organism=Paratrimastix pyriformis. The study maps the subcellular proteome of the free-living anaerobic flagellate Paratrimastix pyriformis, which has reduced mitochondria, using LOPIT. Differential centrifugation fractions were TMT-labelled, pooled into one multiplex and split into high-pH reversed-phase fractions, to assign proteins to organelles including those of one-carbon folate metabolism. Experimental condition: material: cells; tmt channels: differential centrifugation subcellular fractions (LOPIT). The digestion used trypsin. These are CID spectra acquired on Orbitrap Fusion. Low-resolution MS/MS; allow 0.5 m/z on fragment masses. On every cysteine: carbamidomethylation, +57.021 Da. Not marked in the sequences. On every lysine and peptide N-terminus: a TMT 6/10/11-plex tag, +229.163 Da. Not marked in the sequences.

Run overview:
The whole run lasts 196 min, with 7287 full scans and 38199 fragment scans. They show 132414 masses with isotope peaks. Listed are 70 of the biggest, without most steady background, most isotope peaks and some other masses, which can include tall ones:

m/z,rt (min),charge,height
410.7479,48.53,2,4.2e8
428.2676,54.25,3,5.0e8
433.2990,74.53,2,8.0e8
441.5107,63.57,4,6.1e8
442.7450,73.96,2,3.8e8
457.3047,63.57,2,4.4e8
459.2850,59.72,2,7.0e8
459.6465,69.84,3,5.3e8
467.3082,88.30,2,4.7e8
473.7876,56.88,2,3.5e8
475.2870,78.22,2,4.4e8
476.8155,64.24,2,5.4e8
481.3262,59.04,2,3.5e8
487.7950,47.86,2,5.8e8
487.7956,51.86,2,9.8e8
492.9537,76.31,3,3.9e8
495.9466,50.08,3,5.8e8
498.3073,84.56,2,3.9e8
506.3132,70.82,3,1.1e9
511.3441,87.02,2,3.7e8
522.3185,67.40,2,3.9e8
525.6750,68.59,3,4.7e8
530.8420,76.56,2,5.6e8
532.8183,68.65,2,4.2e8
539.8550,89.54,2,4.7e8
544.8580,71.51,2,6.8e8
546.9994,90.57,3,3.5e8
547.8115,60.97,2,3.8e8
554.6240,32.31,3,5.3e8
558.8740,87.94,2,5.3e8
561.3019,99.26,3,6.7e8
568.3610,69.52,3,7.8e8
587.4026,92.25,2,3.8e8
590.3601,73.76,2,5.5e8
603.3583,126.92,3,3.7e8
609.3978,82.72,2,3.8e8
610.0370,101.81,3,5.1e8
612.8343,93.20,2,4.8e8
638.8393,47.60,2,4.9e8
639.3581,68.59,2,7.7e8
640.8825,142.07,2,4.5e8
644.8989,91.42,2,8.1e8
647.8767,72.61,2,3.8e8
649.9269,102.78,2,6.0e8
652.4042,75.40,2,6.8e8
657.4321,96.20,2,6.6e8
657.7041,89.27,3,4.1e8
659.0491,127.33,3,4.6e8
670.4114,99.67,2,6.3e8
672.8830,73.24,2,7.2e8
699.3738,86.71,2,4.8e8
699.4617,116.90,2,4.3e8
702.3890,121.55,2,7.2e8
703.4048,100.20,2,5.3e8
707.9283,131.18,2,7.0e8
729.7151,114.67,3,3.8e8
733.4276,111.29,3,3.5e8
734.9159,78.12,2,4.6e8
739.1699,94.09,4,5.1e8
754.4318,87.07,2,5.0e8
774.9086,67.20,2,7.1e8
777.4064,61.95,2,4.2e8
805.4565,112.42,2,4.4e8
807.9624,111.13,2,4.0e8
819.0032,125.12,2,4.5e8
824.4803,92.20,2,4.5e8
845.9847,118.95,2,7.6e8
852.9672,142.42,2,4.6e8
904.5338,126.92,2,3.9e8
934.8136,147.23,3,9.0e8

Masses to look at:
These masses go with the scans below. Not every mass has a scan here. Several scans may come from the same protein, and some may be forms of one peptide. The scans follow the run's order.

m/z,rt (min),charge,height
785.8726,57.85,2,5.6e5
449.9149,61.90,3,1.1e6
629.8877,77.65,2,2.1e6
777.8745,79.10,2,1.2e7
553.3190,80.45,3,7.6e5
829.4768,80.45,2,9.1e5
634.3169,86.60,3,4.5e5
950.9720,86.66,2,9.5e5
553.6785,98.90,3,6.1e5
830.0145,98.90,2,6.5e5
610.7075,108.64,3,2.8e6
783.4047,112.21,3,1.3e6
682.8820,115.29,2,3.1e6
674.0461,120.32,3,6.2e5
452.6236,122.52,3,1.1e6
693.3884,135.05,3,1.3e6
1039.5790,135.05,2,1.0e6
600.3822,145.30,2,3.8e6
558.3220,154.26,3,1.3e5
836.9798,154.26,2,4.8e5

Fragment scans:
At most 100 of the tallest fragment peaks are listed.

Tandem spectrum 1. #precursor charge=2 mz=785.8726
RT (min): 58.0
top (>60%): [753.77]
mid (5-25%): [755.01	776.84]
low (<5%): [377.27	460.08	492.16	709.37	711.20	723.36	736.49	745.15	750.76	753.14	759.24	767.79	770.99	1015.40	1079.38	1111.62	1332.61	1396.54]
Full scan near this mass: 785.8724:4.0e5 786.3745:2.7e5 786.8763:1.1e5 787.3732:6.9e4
Possible sequences:
  FDSM[Oxidation]QQEVADR, 0.90
Source protein: BAR domain (PAPYR_4423, A0ABQ8UKC2)
Ions assigned: 460.08 y4, 492.16 b2, 776.84 precursor-H2O 2+, 1079.38 y9, 1396.54 b10

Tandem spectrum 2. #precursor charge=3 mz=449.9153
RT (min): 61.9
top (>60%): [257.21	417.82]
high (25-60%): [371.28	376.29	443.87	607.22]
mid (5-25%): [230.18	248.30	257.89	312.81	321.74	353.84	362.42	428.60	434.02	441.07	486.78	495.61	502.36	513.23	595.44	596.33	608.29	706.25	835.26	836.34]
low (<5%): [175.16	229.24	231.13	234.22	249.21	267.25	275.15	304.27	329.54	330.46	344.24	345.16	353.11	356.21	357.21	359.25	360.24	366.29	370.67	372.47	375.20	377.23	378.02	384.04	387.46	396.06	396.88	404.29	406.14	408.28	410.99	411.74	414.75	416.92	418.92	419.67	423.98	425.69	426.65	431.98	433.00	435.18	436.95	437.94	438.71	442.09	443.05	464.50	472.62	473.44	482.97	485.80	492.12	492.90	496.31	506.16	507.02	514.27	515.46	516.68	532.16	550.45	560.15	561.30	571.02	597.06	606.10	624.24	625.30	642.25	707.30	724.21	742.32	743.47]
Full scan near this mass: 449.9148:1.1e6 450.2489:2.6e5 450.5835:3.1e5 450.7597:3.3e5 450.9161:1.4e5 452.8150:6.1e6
Possible sequences:
  DFDVEHK, 0.99
Source protein: Uncharacterized protein (PAPYR_7004, A0ABQ8UE11)
Ions assigned: 257.21 y2 2+, 345.16 b1, 371.28 y4 2+, 376.29 y1, 377.23 y1 isotope, 417.82 b5 2+, 428.60 y5 2+, 443.87 precursor-H2O 3+, 486.78 b6 2+, 492.12 b2, 502.36 y6 2+, 513.23 y2, 514.27 y2 isotope, 607.22 b3, 608.29 b3 isotope, 642.25 y3, 706.25 b4, 707.30 b4 isotope, 835.26 b5, 836.34 b5 isotope

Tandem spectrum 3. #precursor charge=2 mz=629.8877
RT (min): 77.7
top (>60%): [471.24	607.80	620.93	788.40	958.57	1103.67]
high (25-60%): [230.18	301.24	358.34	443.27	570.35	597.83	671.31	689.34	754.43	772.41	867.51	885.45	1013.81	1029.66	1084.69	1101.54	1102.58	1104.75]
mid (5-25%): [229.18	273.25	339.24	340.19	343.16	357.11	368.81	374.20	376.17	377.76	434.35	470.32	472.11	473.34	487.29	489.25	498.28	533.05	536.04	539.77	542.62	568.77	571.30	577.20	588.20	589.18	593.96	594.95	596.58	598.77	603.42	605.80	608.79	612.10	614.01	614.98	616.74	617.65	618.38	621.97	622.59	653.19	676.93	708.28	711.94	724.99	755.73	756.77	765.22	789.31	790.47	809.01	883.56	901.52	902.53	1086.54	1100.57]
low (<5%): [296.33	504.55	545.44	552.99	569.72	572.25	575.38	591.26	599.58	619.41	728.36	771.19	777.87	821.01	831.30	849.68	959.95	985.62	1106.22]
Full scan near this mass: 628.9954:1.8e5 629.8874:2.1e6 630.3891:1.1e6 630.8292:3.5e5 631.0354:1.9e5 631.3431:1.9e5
Possible sequences:
  AGIVTTLQAR, 0.99
Source protein: DNA replication licensing factor MCM2 (PAPYR_1114, A0ABQ8UVI4)
Ions assigned: 229.18 y2-NH3, 273.25 a1, 301.24 b1, 340.19 b2-H2O, 357.11 y3-NH3, 358.34 b2, 374.20 y3, 443.27 a3, 470.32 y4-NH3, 471.24 b3, 472.11 b3 isotope, 487.29 y4, 570.35 b4, 588.20 y5, 589.18 y5 isotope, 620.93 precursor-H2O 2+, 671.31 b5, 689.34 y6, 754.43 b6-H2O, 772.41 b6, 788.40 y7, 789.31 y7 isotope, 867.51 b7-H2O, 883.56 y8-H2O, 885.45 b7, 901.52 y8, 902.53 y8 isotope, 958.57 y9, 985.62 a8, 1084.69 b9

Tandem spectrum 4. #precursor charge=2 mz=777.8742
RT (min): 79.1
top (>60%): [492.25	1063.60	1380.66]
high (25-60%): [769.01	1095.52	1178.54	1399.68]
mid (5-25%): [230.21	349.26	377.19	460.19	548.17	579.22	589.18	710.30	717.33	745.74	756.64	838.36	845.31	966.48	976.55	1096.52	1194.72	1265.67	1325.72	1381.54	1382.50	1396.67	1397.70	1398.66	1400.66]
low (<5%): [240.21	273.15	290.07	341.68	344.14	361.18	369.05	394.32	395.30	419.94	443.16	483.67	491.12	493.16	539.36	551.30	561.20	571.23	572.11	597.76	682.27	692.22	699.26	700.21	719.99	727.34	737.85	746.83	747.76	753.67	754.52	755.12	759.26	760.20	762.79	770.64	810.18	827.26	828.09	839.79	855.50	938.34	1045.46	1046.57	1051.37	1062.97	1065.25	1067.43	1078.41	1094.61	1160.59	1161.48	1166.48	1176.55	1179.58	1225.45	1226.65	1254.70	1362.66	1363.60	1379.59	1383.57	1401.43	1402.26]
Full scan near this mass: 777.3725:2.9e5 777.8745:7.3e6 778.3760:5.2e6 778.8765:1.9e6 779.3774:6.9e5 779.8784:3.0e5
Relative to scan 1, this peptide measures about 16.00 Da lighter. Recurring here: that scan's b2 and y4. Shifted by that mass: scan 1's b10 to 1380.66, y9 to 1063.60.
Possible sequences:
  FDSMQQEVADR, 0.99
Source protein: BAR domain (PAPYR_4423, A0ABQ8UKC2)
Ions assigned: 273.15 y2-NH3, 344.14 y3-NH3, 349.26 a1, 361.18 y3, 377.19 b1, 443.16 y4-NH3, 460.19 y4, 492.25 b2, 493.16 b2 isotope, 571.23 y5-H2O, 579.22 b3, 589.18 y5, 682.27 a4, 692.22 b4-H2O, 710.30 b4, 717.33 y6, 769.01 precursor-H2O 2+, 838.36 b5, 845.31 y7, 966.48 b6, 976.55 y8, 1045.46 y9-H2O, 1063.60 y9, 1067.43 a7, 1095.52 b7, 1096.52 b7 isotope, 1178.54 y10, 1179.58 y10 isotope, 1194.72 b8, 1265.67 b9, 1363.60 b10-NH3, 1380.66 b10, 1381.54 b10 isotope

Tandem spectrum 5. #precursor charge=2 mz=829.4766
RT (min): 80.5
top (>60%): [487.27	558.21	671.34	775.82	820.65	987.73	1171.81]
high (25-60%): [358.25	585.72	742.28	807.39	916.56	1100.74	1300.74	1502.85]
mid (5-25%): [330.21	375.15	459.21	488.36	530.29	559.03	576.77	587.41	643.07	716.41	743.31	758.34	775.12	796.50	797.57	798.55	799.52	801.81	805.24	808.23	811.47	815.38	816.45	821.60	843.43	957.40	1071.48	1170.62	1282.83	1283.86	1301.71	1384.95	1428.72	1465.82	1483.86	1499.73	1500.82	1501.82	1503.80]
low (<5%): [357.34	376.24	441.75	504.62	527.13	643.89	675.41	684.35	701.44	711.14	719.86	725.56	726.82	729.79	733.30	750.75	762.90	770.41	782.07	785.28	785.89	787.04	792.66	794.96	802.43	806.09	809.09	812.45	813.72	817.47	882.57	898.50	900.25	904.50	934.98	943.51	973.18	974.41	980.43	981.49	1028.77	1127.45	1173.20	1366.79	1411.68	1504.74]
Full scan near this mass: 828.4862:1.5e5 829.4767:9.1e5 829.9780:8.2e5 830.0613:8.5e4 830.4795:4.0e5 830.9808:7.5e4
Possible sequences:
  QEAIATGGNVITVR, 0.99
Source protein: DNA replication licensing factor MCM2 (PAPYR_1114, A0ABQ8UVI4)
Ions assigned: 330.21 a1, 358.25 b1, 375.15 y3, 459.21 a2, 487.27 b2, 530.29 a3, 558.21 b3, 559.03 b3 isotope, 587.41 y5, 671.34 b4, 684.35 y6-NH3, 701.44 y6, 742.28 b5, 743.31 b5 isotope, 758.34 y7, 797.57 y8-H2O, 815.38 y8, 816.45 y8 isotope, 820.65 precursor-H2O 2+, 843.43 b6, 882.57 b7-H2O, 898.50 y9-H2O, 916.56 y9, 957.40 b8, 987.73 y10, 1071.48 b9, 1100.74 y11, 1170.62 b10, 1171.81 y12, 1282.83 y13-H2O, 1283.86 b11, 1300.74 y13, 1301.71 y13 isotope, 1366.79 b12-H2O, 1384.95 b12, 1465.82 b13-H2O, 1483.86 b13

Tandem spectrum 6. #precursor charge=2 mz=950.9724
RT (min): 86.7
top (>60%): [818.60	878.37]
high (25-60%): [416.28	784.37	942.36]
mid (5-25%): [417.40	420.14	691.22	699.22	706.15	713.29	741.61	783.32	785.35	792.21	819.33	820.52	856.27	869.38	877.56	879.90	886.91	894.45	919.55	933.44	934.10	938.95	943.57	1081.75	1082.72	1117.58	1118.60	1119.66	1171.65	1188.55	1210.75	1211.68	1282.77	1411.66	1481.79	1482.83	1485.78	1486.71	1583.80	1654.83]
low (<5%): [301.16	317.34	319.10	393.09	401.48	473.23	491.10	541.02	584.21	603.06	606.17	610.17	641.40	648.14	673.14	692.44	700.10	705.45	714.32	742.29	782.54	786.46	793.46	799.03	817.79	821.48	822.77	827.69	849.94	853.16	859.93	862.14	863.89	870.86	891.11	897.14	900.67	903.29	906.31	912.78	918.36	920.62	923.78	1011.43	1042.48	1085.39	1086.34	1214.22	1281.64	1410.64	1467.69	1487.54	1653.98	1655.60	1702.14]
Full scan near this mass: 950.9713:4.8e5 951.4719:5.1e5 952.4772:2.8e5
Possible sequences:
  SVPAEAPEAEAEATATQ, 0.99
Source protein: BAR domain (PAPYR_4423, A0ABQ8UKC2)
Ions assigned: 301.16 y3-H2O, 317.34 b1, 319.10 y3, 416.28 b2, 417.40 b2 isotope, 420.14 y4, 473.23 y5-H2O, 491.10 y5, 584.21 b4, 691.22 y7, 713.29 b5, 714.32 b5 isotope, 784.37 b6, 942.36 precursor-H2O 2+, 1117.58 y11, 1188.55 y12, 1210.75 b10, 1281.64 b11, 1410.64 b12, 1467.69 y15-H2O, 1481.79 b13, 1485.78 y15, 1653.98 b15

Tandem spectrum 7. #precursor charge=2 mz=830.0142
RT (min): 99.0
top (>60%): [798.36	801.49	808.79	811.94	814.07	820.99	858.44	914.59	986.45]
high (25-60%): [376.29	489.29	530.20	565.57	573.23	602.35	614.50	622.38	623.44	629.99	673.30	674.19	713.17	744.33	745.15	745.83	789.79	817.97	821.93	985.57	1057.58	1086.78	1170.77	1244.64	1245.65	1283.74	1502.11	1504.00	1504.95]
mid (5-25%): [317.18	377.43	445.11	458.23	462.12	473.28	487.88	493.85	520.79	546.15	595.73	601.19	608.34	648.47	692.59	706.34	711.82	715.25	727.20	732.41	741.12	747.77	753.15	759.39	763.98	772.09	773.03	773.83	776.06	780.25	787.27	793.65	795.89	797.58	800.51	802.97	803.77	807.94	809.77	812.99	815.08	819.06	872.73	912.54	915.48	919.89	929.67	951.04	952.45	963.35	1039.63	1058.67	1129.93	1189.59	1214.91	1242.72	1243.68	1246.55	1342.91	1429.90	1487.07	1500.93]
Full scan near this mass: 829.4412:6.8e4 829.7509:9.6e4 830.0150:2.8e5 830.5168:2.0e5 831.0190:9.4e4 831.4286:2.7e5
Possible sequences:
  SQQTALGAALLK, 0.99
Source protein: BAR domain (PAPYR_4423, A0ABQ8UKC2)
Ions assigned: 317.18 b1, 376.29 y1, 377.43 y1 isotope, 445.11 b2, 489.29 y2, 573.23 b3, 602.35 y3, 673.30 y4, 674.19 b4, 727.20 b5-H2O, 744.33 y5, 745.15 b5, 801.49 y6, 820.99 precursor-H2O 2+, 858.44 b6, 914.59 y7, 985.57 y8, 986.45 b8, 1057.58 b9, 1058.67 b9 isotope, 1086.78 y9, 1170.77 b10, 1283.74 b11, 1342.91 y11

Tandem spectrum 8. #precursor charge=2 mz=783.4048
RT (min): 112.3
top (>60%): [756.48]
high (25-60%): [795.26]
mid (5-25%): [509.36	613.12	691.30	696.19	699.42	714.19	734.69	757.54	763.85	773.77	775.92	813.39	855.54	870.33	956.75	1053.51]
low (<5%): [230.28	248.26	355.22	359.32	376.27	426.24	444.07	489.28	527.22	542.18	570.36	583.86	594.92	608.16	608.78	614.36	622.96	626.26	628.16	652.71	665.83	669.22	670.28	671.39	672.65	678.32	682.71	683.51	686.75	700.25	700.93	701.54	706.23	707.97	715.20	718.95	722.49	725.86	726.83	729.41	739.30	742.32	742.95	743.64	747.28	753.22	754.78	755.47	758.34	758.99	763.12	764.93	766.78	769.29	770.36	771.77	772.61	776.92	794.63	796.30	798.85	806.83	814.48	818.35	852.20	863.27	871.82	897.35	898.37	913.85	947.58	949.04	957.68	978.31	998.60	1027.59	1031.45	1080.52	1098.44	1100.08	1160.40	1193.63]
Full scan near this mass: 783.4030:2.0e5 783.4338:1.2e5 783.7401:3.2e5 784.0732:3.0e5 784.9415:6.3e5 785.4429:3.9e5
Possible sequences: not identified

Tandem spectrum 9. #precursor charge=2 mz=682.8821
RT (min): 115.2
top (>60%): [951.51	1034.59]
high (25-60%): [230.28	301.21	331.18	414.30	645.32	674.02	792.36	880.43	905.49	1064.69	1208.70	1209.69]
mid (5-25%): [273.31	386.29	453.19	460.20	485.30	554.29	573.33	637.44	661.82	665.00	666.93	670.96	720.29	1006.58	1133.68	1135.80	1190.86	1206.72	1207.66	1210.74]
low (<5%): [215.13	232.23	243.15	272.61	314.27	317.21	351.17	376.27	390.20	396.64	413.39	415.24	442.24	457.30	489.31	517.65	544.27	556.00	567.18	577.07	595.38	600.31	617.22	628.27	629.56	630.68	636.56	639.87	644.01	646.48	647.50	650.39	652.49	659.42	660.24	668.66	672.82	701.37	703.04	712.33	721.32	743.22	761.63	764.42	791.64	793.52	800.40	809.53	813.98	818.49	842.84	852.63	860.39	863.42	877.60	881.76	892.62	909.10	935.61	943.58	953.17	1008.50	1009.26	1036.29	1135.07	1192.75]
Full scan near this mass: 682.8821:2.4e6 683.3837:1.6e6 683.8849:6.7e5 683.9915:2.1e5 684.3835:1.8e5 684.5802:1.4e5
Possible sequences:
  AIACFLEVGR, 0.99
Source protein: Glycine C-acetyltransferase (PAPYR_2308, A0ABQ8UQ35)
Ions assigned: 215.13 y2-NH3, 232.23 y2, 273.31 a1, 301.21 b1, 314.27 y3-NH3, 331.18 y3, 386.29 a2, 414.30 b2, 415.24 b2 isotope, 460.20 y4, 485.30 b3, 573.33 y5, 645.32 b4, 646.48 b4 isotope, 674.02 precursor-H2O 2+, 720.29 y6, 721.32 y6 isotope, 764.42 a5, 792.36 b5, 793.52 b5 isotope, 863.42 y7-NH3, 877.60 a6, 880.43 y7, 905.49 b6, 951.51 y8, 1006.58 a7, 1034.59 b7, 1064.69 y9, 1133.68 b8

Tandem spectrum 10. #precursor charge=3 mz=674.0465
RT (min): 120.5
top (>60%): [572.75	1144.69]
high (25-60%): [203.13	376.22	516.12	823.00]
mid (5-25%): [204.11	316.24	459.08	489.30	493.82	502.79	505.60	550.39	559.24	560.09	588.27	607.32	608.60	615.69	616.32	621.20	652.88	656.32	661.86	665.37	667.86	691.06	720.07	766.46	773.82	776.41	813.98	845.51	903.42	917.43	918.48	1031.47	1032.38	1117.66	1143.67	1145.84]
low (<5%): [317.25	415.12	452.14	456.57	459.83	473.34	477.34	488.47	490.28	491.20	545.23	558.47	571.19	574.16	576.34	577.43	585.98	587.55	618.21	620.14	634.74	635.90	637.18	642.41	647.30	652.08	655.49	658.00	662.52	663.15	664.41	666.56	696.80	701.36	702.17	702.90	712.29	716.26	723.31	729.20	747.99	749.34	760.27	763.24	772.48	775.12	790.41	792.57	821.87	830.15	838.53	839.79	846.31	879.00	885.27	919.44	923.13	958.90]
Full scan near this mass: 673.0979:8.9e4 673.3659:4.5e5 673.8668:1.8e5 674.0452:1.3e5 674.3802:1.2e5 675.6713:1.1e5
Possible sequences:
  M[Oxidation]LGPMQTLLDGEIK, 0.60
  MLGPM[Oxidation]QTLLDGEIK, 0.30
The fragments leave the site open.
Source protein: BAR domain (PAPYR_4423, A0ABQ8UKC2)
Ions assigned (first sequence): 376.22 y1, 489.30 y2, 550.39 b8-H2O 2+ or y8-H2O 2+, 559.24 b8 2+ or y8 2+, 615.69 b9 2+, 790.41 y5

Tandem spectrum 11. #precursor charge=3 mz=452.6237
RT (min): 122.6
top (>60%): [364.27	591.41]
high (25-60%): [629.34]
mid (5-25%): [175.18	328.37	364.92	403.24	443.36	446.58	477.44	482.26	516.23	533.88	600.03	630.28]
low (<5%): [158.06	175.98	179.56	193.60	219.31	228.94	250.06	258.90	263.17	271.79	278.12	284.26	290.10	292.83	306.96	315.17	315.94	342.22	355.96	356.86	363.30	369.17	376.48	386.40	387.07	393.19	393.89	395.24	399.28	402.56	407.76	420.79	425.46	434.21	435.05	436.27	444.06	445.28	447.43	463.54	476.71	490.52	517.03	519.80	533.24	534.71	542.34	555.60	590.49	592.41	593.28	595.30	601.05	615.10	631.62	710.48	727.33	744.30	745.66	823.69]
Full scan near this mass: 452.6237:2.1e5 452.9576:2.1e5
Possible sequences:
  RLIDLLLDR, 0.99
Source protein: Uncharacterized protein (PAPYR_8662, A0ABQ8UA87)
Ions assigned: 158.06 y1-NH3, 175.18 y1, 315.17 y5 2+, 364.27 b4 2+, 403.24 y3, 477.44 b6 2+, 482.26 b2-NH3, 516.23 y4, 533.88 b7 2+, 591.41 b8 2+, 629.34 y5, 630.28 y5 isotope, 744.30 y6

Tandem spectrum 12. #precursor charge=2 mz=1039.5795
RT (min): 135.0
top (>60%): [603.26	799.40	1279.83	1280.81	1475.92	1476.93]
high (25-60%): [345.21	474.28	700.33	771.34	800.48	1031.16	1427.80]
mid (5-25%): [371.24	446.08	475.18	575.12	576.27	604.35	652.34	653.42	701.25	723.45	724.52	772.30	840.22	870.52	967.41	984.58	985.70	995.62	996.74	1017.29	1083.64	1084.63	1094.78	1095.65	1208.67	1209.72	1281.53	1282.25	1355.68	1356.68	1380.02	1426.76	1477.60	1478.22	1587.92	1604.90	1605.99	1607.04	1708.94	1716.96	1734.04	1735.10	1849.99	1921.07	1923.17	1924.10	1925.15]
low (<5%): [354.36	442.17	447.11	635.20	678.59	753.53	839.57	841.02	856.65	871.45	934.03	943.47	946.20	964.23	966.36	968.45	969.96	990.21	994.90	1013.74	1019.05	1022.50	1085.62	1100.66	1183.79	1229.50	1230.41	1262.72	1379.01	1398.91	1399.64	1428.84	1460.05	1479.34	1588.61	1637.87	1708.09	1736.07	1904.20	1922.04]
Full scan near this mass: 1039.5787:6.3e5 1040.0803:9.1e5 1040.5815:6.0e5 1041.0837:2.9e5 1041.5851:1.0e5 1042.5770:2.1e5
Possible sequences:
  DEEPVPVVNFAPLAPVR, 0.99
Source protein: Uncharacterized protein (PAPYR_8662, A0ABQ8UA87)
Ions assigned: 345.21 b1, 371.24 y3, 442.17 y4, 474.28 b2, 475.18 b2 isotope, 603.26 b3, 604.35 b3 isotope, 652.34 y6, 653.42 y6 isotope, 700.33 b4, 701.25 b4 isotope, 723.45 y7, 724.52 y7 isotope, 771.34 a5, 799.40 b5, 800.48 b5 isotope, 870.52 y8, 871.45 y8 isotope, 984.58 y9, 995.62 b7, 996.74 b7 isotope, 1083.64 y10, 1208.67 b9, 1262.72 y12-NH3, 1279.83 y12, 1355.68 b10, 1426.76 b11, 1475.92 y14, 1587.92 y15-NH3, 1604.90 y15, 1716.96 y16-NH3, 1734.04 y16

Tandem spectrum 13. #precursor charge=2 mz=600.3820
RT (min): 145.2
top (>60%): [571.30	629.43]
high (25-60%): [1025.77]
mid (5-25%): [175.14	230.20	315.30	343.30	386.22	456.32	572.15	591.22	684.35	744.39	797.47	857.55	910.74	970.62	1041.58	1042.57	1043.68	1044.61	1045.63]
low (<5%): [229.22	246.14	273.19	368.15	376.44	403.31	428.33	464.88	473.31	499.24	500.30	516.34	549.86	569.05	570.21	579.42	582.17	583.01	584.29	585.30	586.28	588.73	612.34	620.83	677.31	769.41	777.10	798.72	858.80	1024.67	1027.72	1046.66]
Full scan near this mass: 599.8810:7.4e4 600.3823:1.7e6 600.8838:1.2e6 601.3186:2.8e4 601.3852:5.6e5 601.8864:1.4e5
Relative to scan 11, this peptide measures about 156.10 Da lighter. Shared peaks include scan 11's y1, y3, y4, y5 and y6.
Possible sequences:
  LIDLLLDR, 0.99
Source protein: Uncharacterized protein (PAPYR_8662, A0ABQ8UA87)
Ions assigned: 175.14 y1, 273.19 y2-NH3, 343.30 b1, 386.22 y3-NH3, 403.31 y3, 456.32 b2, 516.34 y4, 571.30 b3, 572.15 b3 isotope, 591.22 precursor-H2O 2+, 629.43 y5, 684.35 b4, 744.39 y6, 797.47 b5, 857.55 y7, 910.74 b6, 1025.77 b7

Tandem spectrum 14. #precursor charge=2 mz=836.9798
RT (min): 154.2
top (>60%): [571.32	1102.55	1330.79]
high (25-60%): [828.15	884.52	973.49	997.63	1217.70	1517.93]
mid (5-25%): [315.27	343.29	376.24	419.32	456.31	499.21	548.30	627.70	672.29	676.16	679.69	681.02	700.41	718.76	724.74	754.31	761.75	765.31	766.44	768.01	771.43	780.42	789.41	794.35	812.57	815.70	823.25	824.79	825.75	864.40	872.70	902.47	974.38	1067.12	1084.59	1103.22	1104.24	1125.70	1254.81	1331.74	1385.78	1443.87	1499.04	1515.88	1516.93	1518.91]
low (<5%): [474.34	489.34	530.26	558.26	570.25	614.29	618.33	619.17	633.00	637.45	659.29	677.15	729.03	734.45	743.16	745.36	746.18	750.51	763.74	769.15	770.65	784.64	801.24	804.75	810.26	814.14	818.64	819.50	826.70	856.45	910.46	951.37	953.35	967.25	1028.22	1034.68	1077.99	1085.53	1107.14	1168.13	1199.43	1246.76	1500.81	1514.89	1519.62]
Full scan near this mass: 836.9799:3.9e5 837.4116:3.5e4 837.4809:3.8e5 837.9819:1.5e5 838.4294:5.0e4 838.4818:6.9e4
Possible sequences:
  ILDEALLQEMLR, 0.99
Source protein: DNA replication licensing factor MCM2 (PAPYR_1114, A0ABQ8UVI4)
Ions assigned: 315.27 a1, 343.29 b1, 419.32 y3, 456.31 b2, 530.26 y4-H2O, 548.30 y4, 571.32 b3, 659.29 y5-NH3, 700.41 b4, 771.43 b5, 789.41 y6, 828.15 precursor-H2O 2+, 884.52 b6, 902.47 y7, 973.49 y8, 974.38 y8 isotope, 997.63 b7, 1084.59 y9-H2O, 1102.55 y9, 1125.70 b8, 1217.70 y10, 1254.81 b9, 1330.79 y11, 1331.74 y11 isotope, 1385.78 b10

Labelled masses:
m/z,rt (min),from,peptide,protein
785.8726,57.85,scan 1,FDSM[Oxidation]QQEVADR,BAR domain (A0ABQ8UKC2)
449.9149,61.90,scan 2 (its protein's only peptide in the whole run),DFDVEHK,Uncharacterized protein (A0ABQ8UE11) (rests on one peptide)
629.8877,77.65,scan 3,AGIVTTLQAR,DNA replication licensing factor MCM2 (A0ABQ8UVI4)
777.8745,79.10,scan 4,FDSMQQEVADR,BAR domain (A0ABQ8UKC2)
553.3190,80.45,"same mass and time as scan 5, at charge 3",QEAIATGGNVITVR,DNA replication licensing factor MCM2 (A0ABQ8UVI4)
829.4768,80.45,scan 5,QEAIATGGNVITVR,DNA replication licensing factor MCM2 (A0ABQ8UVI4)
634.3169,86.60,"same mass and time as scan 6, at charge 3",SVPAEAPEAEAEATATQ,BAR domain (A0ABQ8UKC2)
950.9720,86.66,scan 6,SVPAEAPEAEAEATATQ,BAR domain (A0ABQ8UKC2)
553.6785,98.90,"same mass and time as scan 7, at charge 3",SQQTALGAALLK,BAR domain (A0ABQ8UKC2)
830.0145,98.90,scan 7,SQQTALGAALLK,BAR domain (A0ABQ8UKC2)
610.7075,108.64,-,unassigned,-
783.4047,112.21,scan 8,unassigned,-
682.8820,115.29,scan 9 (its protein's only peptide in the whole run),AIACFLEVGR,Glycine C-acetyltransferase (A0ABQ8UQ35) (rests on one peptide)
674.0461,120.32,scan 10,M[Oxidation]LGPMQTLLDGEIK (site uncertain),BAR domain (A0ABQ8UKC2)
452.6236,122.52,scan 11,RLIDLLLDR,Uncharacterized protein (A0ABQ8UA87)
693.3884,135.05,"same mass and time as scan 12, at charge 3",DEEPVPVVNFAPLAPVR,Uncharacterized protein (A0ABQ8UA87)
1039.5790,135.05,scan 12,DEEPVPVVNFAPLAPVR,Uncharacterized protein (A0ABQ8UA87)
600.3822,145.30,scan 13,LIDLLLDR,Uncharacterized protein (A0ABQ8UA87)
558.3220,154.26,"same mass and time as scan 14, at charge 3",ILDEALLQEMLR,DNA replication licensing factor MCM2 (A0ABQ8UVI4)
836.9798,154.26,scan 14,ILDEALLQEMLR,DNA replication licensing factor MCM2 (A0ABQ8UVI4)

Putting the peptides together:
- Scans 1, 4, 6, 7 and 10: 4 peptides of BAR domain (PAPYR_4423, A0ABQ8UKC2). These scans cover residues 87-98, 121-134, 185-195 and 249-265 of its 265 residues.
- Scans 3, 5 and 14: 3 peptides of DNA replication licensing factor MCM2 (PAPYR_1114, A0ABQ8UVI4). These scans cover residues 975-986, 1401-1410 and 1639-1652 of its 1830 residues.
- Scans 11, 12 and 13: 3 peptides of Uncharacterized protein (PAPYR_8662, A0ABQ8UA87). These scans cover residues 1007-1023 and 1188-1196 of its 1223 residues.